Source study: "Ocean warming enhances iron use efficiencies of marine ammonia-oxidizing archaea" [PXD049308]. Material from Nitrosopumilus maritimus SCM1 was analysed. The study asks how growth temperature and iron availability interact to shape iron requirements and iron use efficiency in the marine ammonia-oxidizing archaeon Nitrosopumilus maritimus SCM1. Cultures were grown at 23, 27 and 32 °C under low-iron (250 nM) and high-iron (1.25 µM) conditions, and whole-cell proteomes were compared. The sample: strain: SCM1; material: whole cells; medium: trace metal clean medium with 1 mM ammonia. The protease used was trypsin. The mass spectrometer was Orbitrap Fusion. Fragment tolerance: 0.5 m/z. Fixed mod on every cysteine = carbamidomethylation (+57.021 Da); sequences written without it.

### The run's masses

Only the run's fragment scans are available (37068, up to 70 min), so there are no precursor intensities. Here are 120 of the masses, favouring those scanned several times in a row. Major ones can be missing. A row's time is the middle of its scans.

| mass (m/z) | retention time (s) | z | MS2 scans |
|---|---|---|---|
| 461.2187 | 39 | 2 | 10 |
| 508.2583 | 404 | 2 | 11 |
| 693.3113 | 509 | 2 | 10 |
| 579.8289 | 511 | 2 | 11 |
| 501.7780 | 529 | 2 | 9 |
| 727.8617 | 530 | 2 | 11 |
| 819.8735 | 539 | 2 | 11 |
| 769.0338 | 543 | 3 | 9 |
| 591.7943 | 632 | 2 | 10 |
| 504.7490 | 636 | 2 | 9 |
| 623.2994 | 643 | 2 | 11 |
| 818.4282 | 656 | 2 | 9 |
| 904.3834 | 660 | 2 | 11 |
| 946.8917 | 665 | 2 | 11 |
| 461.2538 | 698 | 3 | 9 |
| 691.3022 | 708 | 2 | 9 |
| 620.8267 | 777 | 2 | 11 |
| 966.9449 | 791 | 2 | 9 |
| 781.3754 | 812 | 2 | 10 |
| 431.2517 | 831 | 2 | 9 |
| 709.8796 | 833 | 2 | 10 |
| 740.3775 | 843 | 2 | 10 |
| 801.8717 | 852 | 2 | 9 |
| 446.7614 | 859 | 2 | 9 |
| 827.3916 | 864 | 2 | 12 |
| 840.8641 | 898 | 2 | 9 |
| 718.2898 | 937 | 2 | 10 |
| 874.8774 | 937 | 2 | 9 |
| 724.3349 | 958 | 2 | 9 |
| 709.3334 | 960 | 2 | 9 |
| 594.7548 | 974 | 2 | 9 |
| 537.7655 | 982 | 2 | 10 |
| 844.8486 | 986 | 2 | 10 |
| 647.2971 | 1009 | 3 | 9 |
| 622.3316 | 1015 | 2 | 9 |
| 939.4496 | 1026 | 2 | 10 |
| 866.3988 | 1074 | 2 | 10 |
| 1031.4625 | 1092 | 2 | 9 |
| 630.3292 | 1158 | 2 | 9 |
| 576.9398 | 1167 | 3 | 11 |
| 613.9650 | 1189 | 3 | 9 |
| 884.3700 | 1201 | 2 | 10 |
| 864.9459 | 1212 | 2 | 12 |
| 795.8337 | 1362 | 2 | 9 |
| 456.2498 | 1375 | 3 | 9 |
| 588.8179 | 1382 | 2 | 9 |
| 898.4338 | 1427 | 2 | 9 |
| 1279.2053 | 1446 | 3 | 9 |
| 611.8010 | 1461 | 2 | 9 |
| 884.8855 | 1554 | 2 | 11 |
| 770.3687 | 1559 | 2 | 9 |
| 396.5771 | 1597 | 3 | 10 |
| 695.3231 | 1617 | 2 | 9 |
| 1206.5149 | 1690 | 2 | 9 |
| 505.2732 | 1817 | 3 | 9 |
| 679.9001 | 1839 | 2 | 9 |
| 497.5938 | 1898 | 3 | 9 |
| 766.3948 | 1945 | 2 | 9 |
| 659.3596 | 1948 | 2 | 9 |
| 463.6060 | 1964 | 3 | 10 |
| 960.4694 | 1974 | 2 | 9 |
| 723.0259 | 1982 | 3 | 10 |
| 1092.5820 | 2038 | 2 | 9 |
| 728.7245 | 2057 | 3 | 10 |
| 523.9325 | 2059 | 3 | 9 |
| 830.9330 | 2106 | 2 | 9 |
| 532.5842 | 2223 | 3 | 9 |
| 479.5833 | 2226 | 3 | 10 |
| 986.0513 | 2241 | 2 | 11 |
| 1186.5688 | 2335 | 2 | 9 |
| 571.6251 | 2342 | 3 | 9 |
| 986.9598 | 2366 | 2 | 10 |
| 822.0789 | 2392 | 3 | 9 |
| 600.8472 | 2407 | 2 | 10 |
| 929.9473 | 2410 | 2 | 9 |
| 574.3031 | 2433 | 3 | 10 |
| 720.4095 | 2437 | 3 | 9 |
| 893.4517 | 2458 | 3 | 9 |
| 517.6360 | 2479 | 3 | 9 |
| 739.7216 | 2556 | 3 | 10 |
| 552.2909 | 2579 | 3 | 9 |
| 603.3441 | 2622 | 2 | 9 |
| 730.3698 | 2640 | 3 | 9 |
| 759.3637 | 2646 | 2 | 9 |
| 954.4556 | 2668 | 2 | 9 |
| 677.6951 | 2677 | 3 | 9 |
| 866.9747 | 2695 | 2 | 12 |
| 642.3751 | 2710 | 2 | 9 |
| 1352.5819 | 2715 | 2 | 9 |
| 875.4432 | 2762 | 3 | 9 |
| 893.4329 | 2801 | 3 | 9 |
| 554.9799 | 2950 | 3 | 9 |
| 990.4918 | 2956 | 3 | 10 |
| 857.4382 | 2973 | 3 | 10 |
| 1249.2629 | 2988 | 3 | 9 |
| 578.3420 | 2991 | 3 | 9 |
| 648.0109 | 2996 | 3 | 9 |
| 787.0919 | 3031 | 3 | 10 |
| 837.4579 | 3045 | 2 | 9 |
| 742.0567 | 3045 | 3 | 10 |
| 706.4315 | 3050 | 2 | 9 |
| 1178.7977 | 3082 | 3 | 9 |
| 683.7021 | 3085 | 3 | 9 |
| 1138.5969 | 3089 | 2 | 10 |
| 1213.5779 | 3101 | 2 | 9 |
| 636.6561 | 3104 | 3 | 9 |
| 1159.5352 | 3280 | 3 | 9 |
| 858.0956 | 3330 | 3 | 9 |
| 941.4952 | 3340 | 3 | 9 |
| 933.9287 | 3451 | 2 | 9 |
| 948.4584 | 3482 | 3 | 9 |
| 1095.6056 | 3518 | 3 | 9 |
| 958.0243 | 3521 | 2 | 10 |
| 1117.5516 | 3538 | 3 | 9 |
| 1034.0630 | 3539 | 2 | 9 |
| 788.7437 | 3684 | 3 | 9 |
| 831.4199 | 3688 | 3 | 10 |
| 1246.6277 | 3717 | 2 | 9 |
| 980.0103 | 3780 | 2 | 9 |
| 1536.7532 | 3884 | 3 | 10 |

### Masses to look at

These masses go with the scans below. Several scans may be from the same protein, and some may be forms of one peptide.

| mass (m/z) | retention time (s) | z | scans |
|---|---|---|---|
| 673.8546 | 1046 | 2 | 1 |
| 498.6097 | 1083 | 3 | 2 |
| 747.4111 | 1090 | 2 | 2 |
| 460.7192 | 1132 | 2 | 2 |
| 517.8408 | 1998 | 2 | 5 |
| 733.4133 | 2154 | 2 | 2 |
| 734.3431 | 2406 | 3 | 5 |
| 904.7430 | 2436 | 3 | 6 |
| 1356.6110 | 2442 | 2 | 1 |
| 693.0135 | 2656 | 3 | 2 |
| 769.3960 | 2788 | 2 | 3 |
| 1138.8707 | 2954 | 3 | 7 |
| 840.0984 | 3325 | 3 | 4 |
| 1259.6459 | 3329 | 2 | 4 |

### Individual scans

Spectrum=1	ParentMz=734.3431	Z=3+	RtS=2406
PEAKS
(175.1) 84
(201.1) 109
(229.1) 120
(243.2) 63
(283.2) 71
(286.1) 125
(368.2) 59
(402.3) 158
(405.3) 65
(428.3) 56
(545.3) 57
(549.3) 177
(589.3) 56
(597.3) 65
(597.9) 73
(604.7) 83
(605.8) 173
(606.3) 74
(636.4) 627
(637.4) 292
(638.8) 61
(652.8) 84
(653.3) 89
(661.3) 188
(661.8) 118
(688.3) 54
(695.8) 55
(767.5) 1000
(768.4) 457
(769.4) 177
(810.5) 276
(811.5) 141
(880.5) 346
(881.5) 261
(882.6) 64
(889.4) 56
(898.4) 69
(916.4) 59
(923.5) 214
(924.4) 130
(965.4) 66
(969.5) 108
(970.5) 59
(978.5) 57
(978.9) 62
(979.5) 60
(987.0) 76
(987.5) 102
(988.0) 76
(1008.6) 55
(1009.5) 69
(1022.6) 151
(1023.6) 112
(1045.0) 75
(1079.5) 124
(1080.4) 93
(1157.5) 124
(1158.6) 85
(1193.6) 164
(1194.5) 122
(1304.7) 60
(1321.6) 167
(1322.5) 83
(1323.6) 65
Fragment annotation:
| m/z | ion |
|---|---|
| 175.1 | y(1) +R |
| 402.3 | y(3) +VQ |
| 549.3 | y(4) +F |
| 636.4 | y(5) +S |
| 767.5 | y(6) +M |
| 880.5 | y(7) +L |
| 1008.6 | y(8) +Q |
| 987.0 | y(17) 2+ |
| 229.1 | b(2) +LD |
| 286.1 | b(3) +G |
| 916.4 | b(9) |
| 1079.5 | b(10) +Y |
| 1193.6 | b(11) +N |
| 597.3 | b(11) 2+ |
| 1321.6 | b(12) +Q |
| 661.3 | b(12) 2+ |
| 898.4 | b(9)-H2O |
| 1304.7 | b(12)-NH3 |
| 201.1 | a(2) |
| 405.3 | a(4) |
| 637.4 | y(5) iso1 |
| 768.4 | y(6) iso1 |
| 1080.4 | b(10) iso1 |
| 1194.5 | b(11) iso1 |
| 1322.5 | b(12) iso1 |
ID: LDGFSGHSDYNQLMSFVQR, very strong
Source protein: Transcription termination factor FttA (fttA, A9A2U6)

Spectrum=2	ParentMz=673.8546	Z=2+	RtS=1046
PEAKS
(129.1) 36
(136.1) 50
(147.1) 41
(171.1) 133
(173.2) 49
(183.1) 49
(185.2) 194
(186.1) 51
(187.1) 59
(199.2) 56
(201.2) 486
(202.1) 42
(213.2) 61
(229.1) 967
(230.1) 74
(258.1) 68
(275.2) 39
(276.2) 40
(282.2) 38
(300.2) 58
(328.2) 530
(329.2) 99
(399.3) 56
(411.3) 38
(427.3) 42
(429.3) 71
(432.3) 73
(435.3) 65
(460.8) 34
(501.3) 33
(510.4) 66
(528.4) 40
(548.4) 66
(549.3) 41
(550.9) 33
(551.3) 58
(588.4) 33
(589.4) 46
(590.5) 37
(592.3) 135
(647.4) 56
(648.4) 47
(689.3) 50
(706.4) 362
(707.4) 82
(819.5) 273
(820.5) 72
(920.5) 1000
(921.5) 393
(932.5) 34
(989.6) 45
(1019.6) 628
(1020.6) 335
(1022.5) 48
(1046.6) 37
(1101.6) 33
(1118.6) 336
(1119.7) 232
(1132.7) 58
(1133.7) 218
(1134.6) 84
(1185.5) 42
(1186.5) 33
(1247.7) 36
Fragment annotation:
| m/z | ion |
|---|---|
| 147.1 | y(1) +K |
| 276.2 | y(2) +E |
| 432.3 | y(4) +GV |
| 592.3 | y(5) +C |
| 706.4 | y(6) +N |
| 819.5 | y(7) +I |
| 920.5 | y(8) +T |
| 460.8 | y(8) 2+ |
| 1019.6 | y(9) +V |
| 1118.6 | y(10) +V |
| 1247.7 | y(11) +E |
| 229.1 | b(2) +VE |
| 328.2 | b(3) +V |
| 427.3 | b(4) +V |
| 528.4 | b(5) +T |
| 129.1 | y(1)-H2O |
| 258.1 | y(2)-H2O |
| 689.3 | y(6)-NH3 |
| 1101.6 | y(10)-NH3 |
| 201.2 | a(2) |
| 300.2 | a(3) |
| 399.3 | a(4) |
| 707.4 | y(6) iso1 |
| 820.5 | y(7) iso1 |
| 921.5 | y(8) iso1 |
| 1020.6 | y(9) iso1 |
| 1119.7 | y(10) iso1 |
ID: VEVVTINCGVEK, very strong
Source protein: Transcription termination factor FttA (fttA, A9A2U6)

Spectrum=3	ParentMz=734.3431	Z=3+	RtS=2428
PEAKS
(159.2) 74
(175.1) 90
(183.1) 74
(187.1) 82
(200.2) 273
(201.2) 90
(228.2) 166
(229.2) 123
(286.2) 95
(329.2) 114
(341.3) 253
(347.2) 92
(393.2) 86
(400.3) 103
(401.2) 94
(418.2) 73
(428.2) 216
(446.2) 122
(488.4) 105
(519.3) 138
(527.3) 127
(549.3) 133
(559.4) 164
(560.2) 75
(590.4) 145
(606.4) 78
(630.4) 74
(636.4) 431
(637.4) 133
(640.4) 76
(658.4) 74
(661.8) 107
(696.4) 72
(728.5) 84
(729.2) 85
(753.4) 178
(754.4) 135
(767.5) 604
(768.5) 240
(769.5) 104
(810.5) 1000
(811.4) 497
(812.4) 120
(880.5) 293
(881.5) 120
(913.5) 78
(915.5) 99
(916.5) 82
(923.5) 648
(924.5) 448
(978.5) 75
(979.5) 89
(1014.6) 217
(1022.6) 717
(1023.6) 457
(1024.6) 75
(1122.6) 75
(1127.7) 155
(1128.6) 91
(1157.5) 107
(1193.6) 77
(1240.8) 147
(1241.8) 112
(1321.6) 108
The same precursor as scan 1 and at about the same time. Shared peaks include that scan's b(3), b(11), b(12), y(1), y(4), y(5), y(6) and y(7).
Fragment annotation:
| m/z | ion |
|---|---|
| 175.1 | y(1) +R |
| 549.3 | y(4) +FVQ |
| 636.4 | y(5) +S |
| 767.5 | y(6) +M |
| 880.5 | y(7) +L |
| 1122.6 | y(9) +NQ |
| 590.4 | y(15) 3+ |
| 658.4 | y(17) 3+ +GF |
| 286.2 | b(3) +LDG |
| 1193.6 | b(11) |
| 1321.6 | b(12) +Q |
| 559.4 | b(6)-H2O |
| 696.4 | b(7)-H2O |
| 728.5 | prec-H2O 3+ |
| 560.2 | b(6)-H2O iso1 |
| 637.4 | y(5) iso1 |
| 768.5 | y(6) iso1 |
| 881.5 | y(7) iso1 |
ID: LDGFSGHSDYNQLMSFVQR, very strong
Source protein: Transcription termination factor FttA (fttA, A9A2U6)

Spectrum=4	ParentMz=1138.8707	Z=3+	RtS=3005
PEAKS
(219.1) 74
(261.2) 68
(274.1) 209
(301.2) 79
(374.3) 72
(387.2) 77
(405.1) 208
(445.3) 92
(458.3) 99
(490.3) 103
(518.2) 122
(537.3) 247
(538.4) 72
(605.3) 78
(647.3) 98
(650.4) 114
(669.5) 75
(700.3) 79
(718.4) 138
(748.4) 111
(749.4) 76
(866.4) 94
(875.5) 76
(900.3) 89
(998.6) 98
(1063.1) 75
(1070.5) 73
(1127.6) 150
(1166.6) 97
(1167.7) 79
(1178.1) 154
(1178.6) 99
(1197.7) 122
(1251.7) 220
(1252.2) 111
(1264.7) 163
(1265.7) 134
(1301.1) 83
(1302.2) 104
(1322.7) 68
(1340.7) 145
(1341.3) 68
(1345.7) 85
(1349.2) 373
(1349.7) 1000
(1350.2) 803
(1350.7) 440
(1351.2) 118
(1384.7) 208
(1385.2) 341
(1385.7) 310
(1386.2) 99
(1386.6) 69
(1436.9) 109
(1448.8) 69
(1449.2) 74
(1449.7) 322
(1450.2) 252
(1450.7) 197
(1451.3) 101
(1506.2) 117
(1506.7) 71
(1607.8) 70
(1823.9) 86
Fragment annotation:
| m/z | ion |
|---|---|
| 748.4 | y(6) |
| 998.6 | y(8) +SY |
| 1127.6 | y(9) +E |
| 1264.7 | y(10) +H |
| 1448.8 | y(12) +AI |
| 1349.2 | y(24) 2+ |
| 1384.7 | y(25) 2+ +A |
| 1449.2 | y(26) 2+ +E |
| 1506.2 | y(27) 2+ +I |
| 274.1 | b(3) +SGE |
| 405.1 | b(4) +M |
| 518.2 | b(5) +I |
| 647.3 | b(6) +E |
| 718.4 | b(7) +A |
| 387.2 | b(4)-H2O |
| 700.3 | b(7)-H2O |
| 490.3 | a(5) |
| 1265.7 | y(10) iso1 |
ID: SGEMIEAPVFTEGMISEASAIHESYPEYLAR, strong
Source protein: Transcription termination factor FttA (fttA, A9A2U6)

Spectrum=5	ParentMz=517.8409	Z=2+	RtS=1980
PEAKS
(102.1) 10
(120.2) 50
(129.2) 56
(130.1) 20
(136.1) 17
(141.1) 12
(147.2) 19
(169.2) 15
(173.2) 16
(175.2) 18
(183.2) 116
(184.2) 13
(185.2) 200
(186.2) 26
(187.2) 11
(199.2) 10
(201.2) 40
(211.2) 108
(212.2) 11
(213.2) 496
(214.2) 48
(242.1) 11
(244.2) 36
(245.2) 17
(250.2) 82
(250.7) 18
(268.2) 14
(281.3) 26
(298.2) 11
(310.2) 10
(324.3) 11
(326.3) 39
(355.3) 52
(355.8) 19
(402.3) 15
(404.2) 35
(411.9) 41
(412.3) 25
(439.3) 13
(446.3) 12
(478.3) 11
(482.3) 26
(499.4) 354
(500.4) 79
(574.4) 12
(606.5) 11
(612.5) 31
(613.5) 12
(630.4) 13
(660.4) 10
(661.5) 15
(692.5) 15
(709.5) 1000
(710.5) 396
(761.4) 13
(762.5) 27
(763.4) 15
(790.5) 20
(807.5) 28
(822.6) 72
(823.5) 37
Fragment annotation:
| m/z | ion |
|---|---|
| 499.4 | y(5) |
| 250.2 | y(5) 2+ |
| 612.5 | y(6) +I |
| 709.5 | y(7) +P |
| 355.3 | y(7) 2+ |
| 822.6 | y(8) +I |
| 411.9 | y(8) 2+ |
| 213.2 | b(2) +VL |
| 326.3 | b(3) +I |
| 482.3 | y(5)-NH3 |
| 185.2 | a(2) |
| 500.4 | y(5) iso1 |
| 613.5 | y(6) iso1 |
| 710.5 | y(7) iso1 |
| 823.5 | y(8) iso1 |
ID: VLIPIPAVGR, very strong
Source protein: Transcription termination factor FttA (fttA, A9A2U6)

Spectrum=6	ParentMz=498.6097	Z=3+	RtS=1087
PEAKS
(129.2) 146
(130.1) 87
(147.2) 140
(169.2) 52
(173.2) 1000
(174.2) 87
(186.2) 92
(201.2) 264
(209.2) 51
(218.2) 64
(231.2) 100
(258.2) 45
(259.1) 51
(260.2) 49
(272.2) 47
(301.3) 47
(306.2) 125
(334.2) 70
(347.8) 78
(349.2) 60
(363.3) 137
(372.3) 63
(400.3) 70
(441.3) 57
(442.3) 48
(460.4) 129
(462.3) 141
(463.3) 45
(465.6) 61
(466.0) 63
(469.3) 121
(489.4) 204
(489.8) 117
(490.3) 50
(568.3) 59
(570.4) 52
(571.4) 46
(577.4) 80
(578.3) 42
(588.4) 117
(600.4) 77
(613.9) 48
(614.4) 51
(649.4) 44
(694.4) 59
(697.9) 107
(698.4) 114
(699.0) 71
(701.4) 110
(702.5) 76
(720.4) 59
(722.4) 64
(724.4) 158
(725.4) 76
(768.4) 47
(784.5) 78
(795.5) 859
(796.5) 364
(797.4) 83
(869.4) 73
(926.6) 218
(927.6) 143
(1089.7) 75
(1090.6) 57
Fragment annotation:
| m/z | ion |
|---|---|
| 147.2 | y(1) +K |
| 460.4 | y(4) +EAI |
| 588.4 | y(5) +Q |
| 701.4 | y(6) +I |
| 926.6 | y(8) +PQ |
| 1089.7 | y(9) +Y |
| 613.9 | y(10) 2+ +H |
| 649.4 | y(11) 2+ +A |
| 697.9 | y(12) 2+ +P |
| 568.3 | b(5) |
| 129.2 | y(1)-H2O |
| 570.4 | y(5)-H2O |
| 169.2 | a(2) |
| 927.6 | y(8) iso1 |
| 1090.6 | y(9) iso1 |
ID: VPAHYPQIQEAIK, strong
Source protein: Transcription termination factor FttA (fttA, A9A2U6)

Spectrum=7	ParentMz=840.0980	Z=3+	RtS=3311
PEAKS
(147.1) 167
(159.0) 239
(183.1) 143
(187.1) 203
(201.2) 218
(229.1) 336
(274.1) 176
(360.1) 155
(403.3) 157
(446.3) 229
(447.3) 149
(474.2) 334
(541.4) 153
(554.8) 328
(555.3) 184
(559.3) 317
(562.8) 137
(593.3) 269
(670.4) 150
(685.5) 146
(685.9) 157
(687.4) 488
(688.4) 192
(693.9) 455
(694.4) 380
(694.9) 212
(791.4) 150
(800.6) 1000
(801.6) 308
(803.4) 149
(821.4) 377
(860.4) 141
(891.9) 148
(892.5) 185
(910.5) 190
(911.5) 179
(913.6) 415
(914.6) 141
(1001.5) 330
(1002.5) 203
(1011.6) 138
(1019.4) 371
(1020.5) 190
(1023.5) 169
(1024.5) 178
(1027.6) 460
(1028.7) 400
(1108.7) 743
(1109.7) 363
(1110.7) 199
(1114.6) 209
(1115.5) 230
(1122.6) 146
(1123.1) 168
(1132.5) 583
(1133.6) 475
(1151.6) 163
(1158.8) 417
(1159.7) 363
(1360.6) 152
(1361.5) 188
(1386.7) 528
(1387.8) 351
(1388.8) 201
Fragment annotation:
| m/z | ion |
|---|---|
| 147.1 | y(1) +K |
| 446.3 | y(4) +DAI |
| 559.3 | y(5) +L |
| 687.4 | y(6) +Q |
| 800.6 | y(7) +I |
| 913.6 | y(8) +L |
| 1027.6 | y(9) +N |
| 1158.8 | y(10) +M |
| 1386.7 | y(12) +PM |
| 693.9 | y(12) 2+ |
| 821.4 | b(7) |
| 1019.4 | b(9) +PT |
| 1132.5 | b(10) +L |
| 1360.6 | b(12) +PM |
| 860.4 | b(15) 2+ +MNL |
| 541.4 | y(5)-H2O |
| 670.4 | y(6)-NH3 |
| 1114.6 | b(10)-H2O |
| 403.3 | a(4) |
| 803.4 | b(7)-H2O or b(14) 2+ |
| 688.4 | y(6) iso1 |
| 801.6 | y(7) iso1 |
| 914.6 | y(8) iso1 |
| 1020.5 | b(9) iso1 |
| 1133.6 | b(10) iso1 |
| 1159.7 | y(10) iso1 |
| 1387.8 | y(12) iso1 |
ID: GPIYCTEPTLPMMNLIQLDAIK, very strong
Source protein: Transcription termination factor FttA (fttA, A9A2U6)

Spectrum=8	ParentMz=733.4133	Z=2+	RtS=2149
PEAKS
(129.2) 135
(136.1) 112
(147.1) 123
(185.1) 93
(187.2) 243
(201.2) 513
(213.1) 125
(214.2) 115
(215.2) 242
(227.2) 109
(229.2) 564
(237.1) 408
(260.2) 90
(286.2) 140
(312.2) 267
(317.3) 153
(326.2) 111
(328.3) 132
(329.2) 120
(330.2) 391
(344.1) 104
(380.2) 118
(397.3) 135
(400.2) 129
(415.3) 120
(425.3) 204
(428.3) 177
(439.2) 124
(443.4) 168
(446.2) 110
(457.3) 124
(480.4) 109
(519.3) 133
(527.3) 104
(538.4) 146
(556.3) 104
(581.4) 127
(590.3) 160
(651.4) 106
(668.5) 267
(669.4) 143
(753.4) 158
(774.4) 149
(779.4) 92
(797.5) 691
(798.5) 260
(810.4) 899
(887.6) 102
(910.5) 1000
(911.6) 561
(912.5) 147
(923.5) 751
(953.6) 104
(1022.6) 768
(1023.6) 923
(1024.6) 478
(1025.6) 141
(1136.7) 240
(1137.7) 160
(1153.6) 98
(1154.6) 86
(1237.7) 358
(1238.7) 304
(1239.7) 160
Fragment annotation:
| m/z | ion |
|---|---|
| 147.1 | y(1) +K |
| 260.2 | y(2) +L |
| 317.3 | y(3) +G |
| 480.4 | y(4) +Y |
| 581.4 | y(5) +T |
| 668.5 | y(6) +S |
| 797.5 | y(7) +E |
| 910.5 | y(8) +I |
| 1023.6 | y(9) +L |
| 1136.7 | y(10) +L |
| 1237.7 | y(11) +T |
| 229.2 | b(2) +VE |
| 330.2 | b(3) +T |
| 443.4 | b(4) +L |
| 556.3 | b(5) +L |
| 129.2 | y(1)-H2O |
| 779.4 | y(7)-H2O |
| 312.2 | b(3)-H2O |
| 425.3 | b(4)-H2O |
| 538.4 | b(5)-H2O |
| 201.2 | a(2) |
| 415.3 | a(4) |
| 651.4 | y(6)-NH3 or b(6)-H2O |
| 136.1 | immonium Y |
| 911.6 | y(8) iso1 |
| 1024.6 | y(9) iso1 |
| 1137.7 | y(10) iso1 |
| 1238.7 | y(11) iso1 |
ID: VETLLIESTYGLK, very strong
Source protein: Transcription termination factor FttA (fttA, A9A2U6)

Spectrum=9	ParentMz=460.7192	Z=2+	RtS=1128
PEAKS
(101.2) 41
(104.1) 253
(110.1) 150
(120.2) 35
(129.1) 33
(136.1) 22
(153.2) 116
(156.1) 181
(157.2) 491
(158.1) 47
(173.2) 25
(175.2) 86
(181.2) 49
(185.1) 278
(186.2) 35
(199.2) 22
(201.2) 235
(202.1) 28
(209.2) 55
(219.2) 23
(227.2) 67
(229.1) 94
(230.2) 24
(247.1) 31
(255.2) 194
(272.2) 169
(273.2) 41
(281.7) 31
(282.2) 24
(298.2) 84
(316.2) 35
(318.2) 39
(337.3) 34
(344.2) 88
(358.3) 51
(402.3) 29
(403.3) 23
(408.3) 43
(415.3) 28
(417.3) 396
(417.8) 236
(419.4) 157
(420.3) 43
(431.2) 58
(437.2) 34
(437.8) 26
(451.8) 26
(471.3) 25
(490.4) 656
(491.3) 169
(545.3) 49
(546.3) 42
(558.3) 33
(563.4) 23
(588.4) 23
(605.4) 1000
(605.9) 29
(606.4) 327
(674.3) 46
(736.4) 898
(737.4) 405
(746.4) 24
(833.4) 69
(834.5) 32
Fragment annotation:
| m/z | ion |
|---|---|
| 175.2 | y(1) +R |
| 272.2 | y(2) +P |
| 419.4 | y(3) +F |
| 490.4 | y(4) +A |
| 605.4 | y(5) +D |
| 736.4 | y(6) +M |
| 833.4 | y(7) +P |
| 417.3 | y(7) 2+ |
| 185.1 | b(2) +SP |
| 316.2 | b(3) +M |
| 431.2 | b(4) +D |
| 746.4 | b(7) +AFP |
| 255.2 | y(2)-NH3 |
| 402.3 | y(3)-NH3 |
| 588.4 | y(5)-NH3 |
| 298.2 | b(3)-H2O |
| 157.2 | a(2) |
| 451.8 | prec-H2O 2+ |
| 104.1 | immonium M |
| 120.2 | immonium F |
| 420.3 | y(3) iso1 |
| 491.3 | y(4) iso1 |
| 737.4 | y(6) iso1 |
| 834.5 | y(7) iso1 |
ID: SPMDAFPR, very strong
Source protein: Transcription termination factor FttA (fttA, A9A2U6)

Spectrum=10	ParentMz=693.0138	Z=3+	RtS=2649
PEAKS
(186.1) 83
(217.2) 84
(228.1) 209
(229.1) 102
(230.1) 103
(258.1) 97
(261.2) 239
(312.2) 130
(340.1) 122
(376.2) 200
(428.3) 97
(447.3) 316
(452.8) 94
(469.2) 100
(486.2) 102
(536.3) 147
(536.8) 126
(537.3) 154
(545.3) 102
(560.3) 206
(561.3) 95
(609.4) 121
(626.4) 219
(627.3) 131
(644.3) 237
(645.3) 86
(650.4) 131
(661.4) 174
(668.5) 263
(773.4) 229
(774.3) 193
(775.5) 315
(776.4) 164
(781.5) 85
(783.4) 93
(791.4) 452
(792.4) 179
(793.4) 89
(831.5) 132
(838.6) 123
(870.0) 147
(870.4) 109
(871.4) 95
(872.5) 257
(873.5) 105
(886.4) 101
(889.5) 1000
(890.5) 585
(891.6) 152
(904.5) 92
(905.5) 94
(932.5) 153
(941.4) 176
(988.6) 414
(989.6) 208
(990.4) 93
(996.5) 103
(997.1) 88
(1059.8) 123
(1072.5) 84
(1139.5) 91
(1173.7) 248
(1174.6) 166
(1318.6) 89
Fragment annotation:
| m/z | ion |
|---|---|
| 261.2 | y(3) +GGK |
| 376.2 | y(4) +D |
| 447.3 | y(5) +A |
| 560.3 | y(6) +L |
| 661.4 | y(7) +T |
| 775.5 | y(8) +N |
| 889.5 | y(9) +N |
| 988.6 | y(10) +V |
| 1173.7 | y(12) +NA |
| 258.1 | b(2) +QE |
| 486.2 | b(4) +VE |
| 791.4 | b(7) +SAF |
| 904.5 | b(8) +I |
| 872.5 | y(9)-NH3 |
| 469.2 | b(4)-NH3 |
| 626.4 | b(6)-H2O |
| 773.4 | b(7)-H2O |
| 536.3 | b(10)-H2O 2+ |
| 230.1 | a(2) |
| 545.3 | b(10) 2+ or a(5) |
| 561.3 | y(6) iso1 |
| 776.4 | y(8) iso1 |
| 792.4 | b(7) iso1 |
| 873.5 | y(9)-NH3 iso1 |
| 890.5 | y(9) iso1 |
| 989.6 | y(10) iso1 |
| 1174.6 | y(12) iso1 |
ID: QEVESAFINAVNNTLADGGK, very strong
Source protein: Transcription termination factor FttA (fttA, A9A2U6)

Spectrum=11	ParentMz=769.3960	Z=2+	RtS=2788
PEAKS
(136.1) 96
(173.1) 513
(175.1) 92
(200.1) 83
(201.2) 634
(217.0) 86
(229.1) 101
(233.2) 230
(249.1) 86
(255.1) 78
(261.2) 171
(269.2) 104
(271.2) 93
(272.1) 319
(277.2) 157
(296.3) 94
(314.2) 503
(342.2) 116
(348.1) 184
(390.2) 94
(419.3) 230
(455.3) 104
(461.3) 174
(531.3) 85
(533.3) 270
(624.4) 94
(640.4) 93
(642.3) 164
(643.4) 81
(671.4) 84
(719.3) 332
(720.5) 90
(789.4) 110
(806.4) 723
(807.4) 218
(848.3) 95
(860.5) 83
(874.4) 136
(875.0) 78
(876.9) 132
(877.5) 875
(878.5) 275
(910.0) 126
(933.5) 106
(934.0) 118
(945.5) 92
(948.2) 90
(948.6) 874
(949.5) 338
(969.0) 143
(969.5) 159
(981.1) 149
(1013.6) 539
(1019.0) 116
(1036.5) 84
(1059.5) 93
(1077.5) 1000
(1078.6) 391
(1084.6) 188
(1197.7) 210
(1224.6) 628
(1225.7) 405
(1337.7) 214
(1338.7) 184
Fragment annotation:
| m/z | ion |
|---|---|
| 175.1 | y(1) +R |
| 272.1 | y(2) +P |
| 419.3 | y(3) +F |
| 533.3 | y(4) +N |
| 719.3 | y(5) +W |
| 806.4 | y(6) +S |
| 877.5 | y(7) +A |
| 948.6 | y(8) +A |
| 1077.5 | y(9) +E |
| 1224.6 | y(10) +F |
| 1337.7 | y(11) +L |
| 201.2 | b(2) +SI |
| 314.2 | b(3) +L |
| 461.3 | b(4) +F |
| 255.1 | y(2)-NH3 |
| 789.4 | y(6)-NH3 |
| 1059.5 | y(9)-H2O |
| 296.3 | b(3)-H2O |
| 173.1 | a(2) |
| 720.5 | y(5) iso1 |
| 807.4 | y(6) iso1 |
| 878.5 | y(7) iso1 |
| 949.5 | y(8) iso1 |
| 1078.6 | y(9) iso1 |
| 1225.7 | y(10) iso1 |
| 1338.7 | y(11) iso1 |
ID: SILFEAASWNFPR, very strong
Source protein: Transcription termination factor FttA (fttA, A9A2U6)

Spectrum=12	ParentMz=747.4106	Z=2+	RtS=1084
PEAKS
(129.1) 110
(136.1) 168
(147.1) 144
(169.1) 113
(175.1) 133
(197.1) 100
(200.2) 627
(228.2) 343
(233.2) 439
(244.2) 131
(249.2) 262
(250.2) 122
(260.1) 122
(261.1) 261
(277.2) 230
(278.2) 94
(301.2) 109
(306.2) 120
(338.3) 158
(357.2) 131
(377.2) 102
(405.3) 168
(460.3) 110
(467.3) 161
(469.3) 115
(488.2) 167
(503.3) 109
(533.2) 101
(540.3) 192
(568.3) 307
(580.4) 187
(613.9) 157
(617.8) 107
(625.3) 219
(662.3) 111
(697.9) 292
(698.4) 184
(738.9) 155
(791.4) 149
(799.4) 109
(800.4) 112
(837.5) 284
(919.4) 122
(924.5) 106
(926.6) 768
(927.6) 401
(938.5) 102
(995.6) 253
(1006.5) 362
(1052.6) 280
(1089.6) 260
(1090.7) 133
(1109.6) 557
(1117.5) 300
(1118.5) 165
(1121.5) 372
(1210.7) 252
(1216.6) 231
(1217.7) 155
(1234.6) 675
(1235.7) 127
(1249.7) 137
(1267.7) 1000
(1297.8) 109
Same neutral mass as scan 6, at another charge and at about the same time. The peaks in common include that scan's b(5), y(1), y(4), y(8), y(9), y(10) 2+ and y(12) 2+.
Fragment annotation:
| m/z | ion |
|---|---|
| 147.1 | y(1) +K |
| 260.1 | y(2) +I |
| 460.3 | y(4) +EA |
| 926.6 | y(8) |
| 1089.6 | y(9) +Y |
| 613.9 | y(10) 2+ +H |
| 1297.8 | y(11) +A |
| 697.9 | y(12) 2+ +P |
| 197.1 | b(2) +VP |
| 405.3 | b(4) +AH |
| 568.3 | b(5) +Y |
| 1234.6 | b(11) |
| 129.1 | y(1)-H2O |
| 1216.6 | b(11)-H2O |
| 169.1 | a(2) |
| 377.2 | a(4) |
| 540.3 | a(5) |
| 136.1 | immonium Y |
| 927.6 | y(8) iso1 |
| 1090.7 | y(9) iso1 |
| 1217.7 | b(11)-H2O iso1 |
| 1235.7 | b(11) iso1 |
ID: VPAHYPQIQEAIK, very strong
Source protein: Transcription termination factor FttA (fttA, A9A2U6)

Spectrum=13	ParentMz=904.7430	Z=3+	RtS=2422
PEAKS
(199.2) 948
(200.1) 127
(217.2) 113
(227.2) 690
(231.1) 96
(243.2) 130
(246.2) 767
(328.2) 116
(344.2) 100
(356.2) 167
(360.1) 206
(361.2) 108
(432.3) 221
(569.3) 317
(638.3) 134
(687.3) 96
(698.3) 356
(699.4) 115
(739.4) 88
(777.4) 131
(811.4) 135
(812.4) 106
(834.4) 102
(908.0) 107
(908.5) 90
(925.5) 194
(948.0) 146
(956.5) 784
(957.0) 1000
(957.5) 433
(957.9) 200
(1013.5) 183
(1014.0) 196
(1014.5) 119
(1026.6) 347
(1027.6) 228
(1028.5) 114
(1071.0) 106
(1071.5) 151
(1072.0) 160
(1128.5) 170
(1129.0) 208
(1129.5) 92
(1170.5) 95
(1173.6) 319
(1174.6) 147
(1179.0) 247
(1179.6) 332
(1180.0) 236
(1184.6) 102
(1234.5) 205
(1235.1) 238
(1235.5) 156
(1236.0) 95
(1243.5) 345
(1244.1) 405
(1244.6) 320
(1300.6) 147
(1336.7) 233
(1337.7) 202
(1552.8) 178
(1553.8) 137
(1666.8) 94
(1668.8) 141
Fragment annotation:
| m/z | ion |
|---|---|
| 246.2 | y(2) +AR |
| 361.2 | y(3) +D |
| 432.3 | y(4) +A |
| 569.3 | y(5) +H |
| 698.3 | y(6) +E |
| 811.4 | y(7) +I |
| 925.5 | y(8) +N |
| 1026.6 | y(9) +T |
| 1173.6 | y(10) +F |
| 1336.7 | y(11) +Y |
| 1552.8 | y(13) +SE |
| 834.4 | y(14) 2+ +D |
| 908.0 | y(15) 2+ +F |
| 956.5 | y(16) 2+ +P |
| 638.3 | y(16) 3+ |
| 1013.5 | y(17) 2+ +N |
| 1071.5 | y(18) 2+ +D |
| 1128.5 | y(19) 2+ +D |
| 1179.0 | y(20) 2+ +T |
| 1243.5 | y(21) 2+ +E |
| 1300.6 | y(22) 2+ +L |
| 227.2 | b(2) +IL |
| 356.2 | b(3) +E |
| 687.3 | b(6) +TDD |
| 1668.8 | b(14)-H2O |
| 199.2 | a(2) |
| 328.2 | a(3) |
| 344.2 | y(3)-NH3 or b(6) 2+ |
| 699.4 | y(6) iso1 |
| 1027.6 | y(9) iso1 |
| 1174.6 | y(10) iso1 |
| 1337.7 | y(11) iso1 |
| 1553.8 | y(13) iso1 |
ID: ILETDDNPFDSEYFTNIEHADAR, very strong
Source protein: Transcription termination factor FttA (fttA, A9A2U6)

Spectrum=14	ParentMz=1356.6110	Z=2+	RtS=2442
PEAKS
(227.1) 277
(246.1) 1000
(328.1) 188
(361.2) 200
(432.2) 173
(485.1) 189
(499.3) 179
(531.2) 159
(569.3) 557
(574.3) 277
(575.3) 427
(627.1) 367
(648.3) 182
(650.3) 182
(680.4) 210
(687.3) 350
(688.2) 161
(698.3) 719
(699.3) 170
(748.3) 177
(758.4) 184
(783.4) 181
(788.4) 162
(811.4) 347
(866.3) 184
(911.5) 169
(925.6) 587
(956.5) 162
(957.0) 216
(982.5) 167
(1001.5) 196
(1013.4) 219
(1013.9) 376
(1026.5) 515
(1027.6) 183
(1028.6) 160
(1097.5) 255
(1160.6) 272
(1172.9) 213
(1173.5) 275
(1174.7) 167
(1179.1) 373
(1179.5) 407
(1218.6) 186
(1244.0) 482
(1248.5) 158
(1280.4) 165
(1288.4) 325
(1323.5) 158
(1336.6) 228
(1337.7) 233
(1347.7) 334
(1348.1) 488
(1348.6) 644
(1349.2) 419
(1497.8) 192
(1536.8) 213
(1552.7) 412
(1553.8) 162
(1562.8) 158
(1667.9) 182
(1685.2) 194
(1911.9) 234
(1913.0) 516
Same neutral mass as scan 13, in a different charge state and at about the same time. Recurring here: scan 13's y(9), y(10), y(11), y(13), y(16) 2+, y(17) 2+, y(20) 2+ and y(21) 2+.
Fragment annotation:
| m/z | ion |
|---|---|
| 246.1 | y(2) +AR |
| 361.2 | y(3) +D |
| 432.2 | y(4) +A |
| 569.3 | y(5) +H |
| 698.3 | y(6) +E |
| 811.4 | y(7) +I |
| 925.6 | y(8) +N |
| 1026.5 | y(9) +T |
| 1173.5 | y(10) +F |
| 1336.6 | y(11) +Y |
| 1552.7 | y(13) +SE |
| 1667.9 | y(14) +D |
| 1911.9 | y(16) +PF |
| 956.5 | y(16) 2+ |
| 1013.9 | y(17) 2+ +N |
| 1179.1 | y(20) 2+ +TDD |
| 1244.0 | y(21) 2+ +E |
| 227.1 | b(2) +IL |
| 687.3 | b(6) |
| 1160.6 | b(10) |
| 680.4 | y(6)-H2O |
| 783.4 | b(7)-H2O |
| 1347.7 | prec-H2O 2+ |
| 688.2 | b(6) iso1 |
| 699.3 | y(6) iso1 |
| 1027.6 | y(9) iso1 |
| 1337.7 | y(11) iso1 |
| 1553.8 | y(13) iso1 |
ID: ILETDDNPFDSEYFTNIEHADAR, very strong
Source protein: Transcription termination factor FttA (fttA, A9A2U6)

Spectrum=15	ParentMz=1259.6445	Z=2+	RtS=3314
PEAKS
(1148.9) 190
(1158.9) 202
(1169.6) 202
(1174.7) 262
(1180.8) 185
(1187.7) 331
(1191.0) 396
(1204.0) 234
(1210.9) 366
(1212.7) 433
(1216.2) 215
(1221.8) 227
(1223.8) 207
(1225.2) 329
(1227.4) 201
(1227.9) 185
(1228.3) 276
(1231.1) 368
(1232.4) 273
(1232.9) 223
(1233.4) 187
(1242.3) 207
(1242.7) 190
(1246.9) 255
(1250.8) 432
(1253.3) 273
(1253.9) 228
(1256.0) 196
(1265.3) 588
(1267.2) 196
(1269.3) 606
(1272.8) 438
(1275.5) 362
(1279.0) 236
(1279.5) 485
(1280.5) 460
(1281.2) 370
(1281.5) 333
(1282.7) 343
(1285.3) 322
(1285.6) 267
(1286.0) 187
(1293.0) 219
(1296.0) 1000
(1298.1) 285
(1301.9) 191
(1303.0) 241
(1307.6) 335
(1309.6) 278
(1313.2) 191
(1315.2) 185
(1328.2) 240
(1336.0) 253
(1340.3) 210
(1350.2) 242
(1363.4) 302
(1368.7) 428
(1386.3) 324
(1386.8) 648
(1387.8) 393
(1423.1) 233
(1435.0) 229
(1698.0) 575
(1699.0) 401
Fragment annotation:
| m/z | ion |
|---|---|
| 1158.9 | y(10) |
| 1386.8 | y(12) +PM |
| 1698.0 | y(15) +PTL |
| 1231.1 | y(21) 2+ |
| 1250.8 | prec-H2O 2+ |
| 1387.8 | y(12) iso1 |
| 1699.0 | y(15) iso1 |
ID: GPIYCTEPTLPMMNLIQLDAIK, weak
Source protein: Transcription termination factor FttA (fttA, A9A2U6), if the peptide is right

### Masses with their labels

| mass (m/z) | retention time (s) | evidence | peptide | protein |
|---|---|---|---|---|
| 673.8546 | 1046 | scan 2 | VEVVTINCGVEK | fttA |
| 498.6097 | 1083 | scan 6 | VPAHYPQIQEAIK | fttA |
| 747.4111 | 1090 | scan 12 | VPAHYPQIQEAIK | fttA |
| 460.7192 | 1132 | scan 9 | SPMDAFPR | fttA |
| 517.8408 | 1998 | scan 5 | VLIPIPAVGR | fttA |
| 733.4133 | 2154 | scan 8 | VETLLIESTYGLK | fttA |
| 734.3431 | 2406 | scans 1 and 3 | LDGFSGHSDYNQLMSFVQR | fttA |
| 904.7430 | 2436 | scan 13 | ILETDDNPFDSEYFTNIEHADAR | fttA |
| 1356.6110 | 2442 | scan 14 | ILETDDNPFDSEYFTNIEHADAR | fttA |
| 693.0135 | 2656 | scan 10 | QEVESAFINAVNNTLADGGK | fttA |
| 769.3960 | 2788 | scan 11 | SILFEAASWNFPR | fttA |
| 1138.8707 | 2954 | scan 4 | SGEMIEAPVFTEGMISEASAIHESYPEYLAR | fttA |
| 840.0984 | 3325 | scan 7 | GPIYCTEPTLPMMNLIQLDAIK | fttA |
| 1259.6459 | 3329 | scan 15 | GPIYCTEPTLPMMNLIQLDAIK (uncertain) | fttA, if the peptide is right |

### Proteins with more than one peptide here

- Scans 1, 2, 3, 4, 5, 6, 7, 8, 9, 10, 11, 12, 13 and 14: 11 peptides of Transcription termination factor FttA (fttA, A9A2U6). These scans cover residues 226-233, 270-291, 367-392, 400-429, 443-473, 479-501, 571-601 and 632-644 of its 646 residues. Scan 15 may belong here too.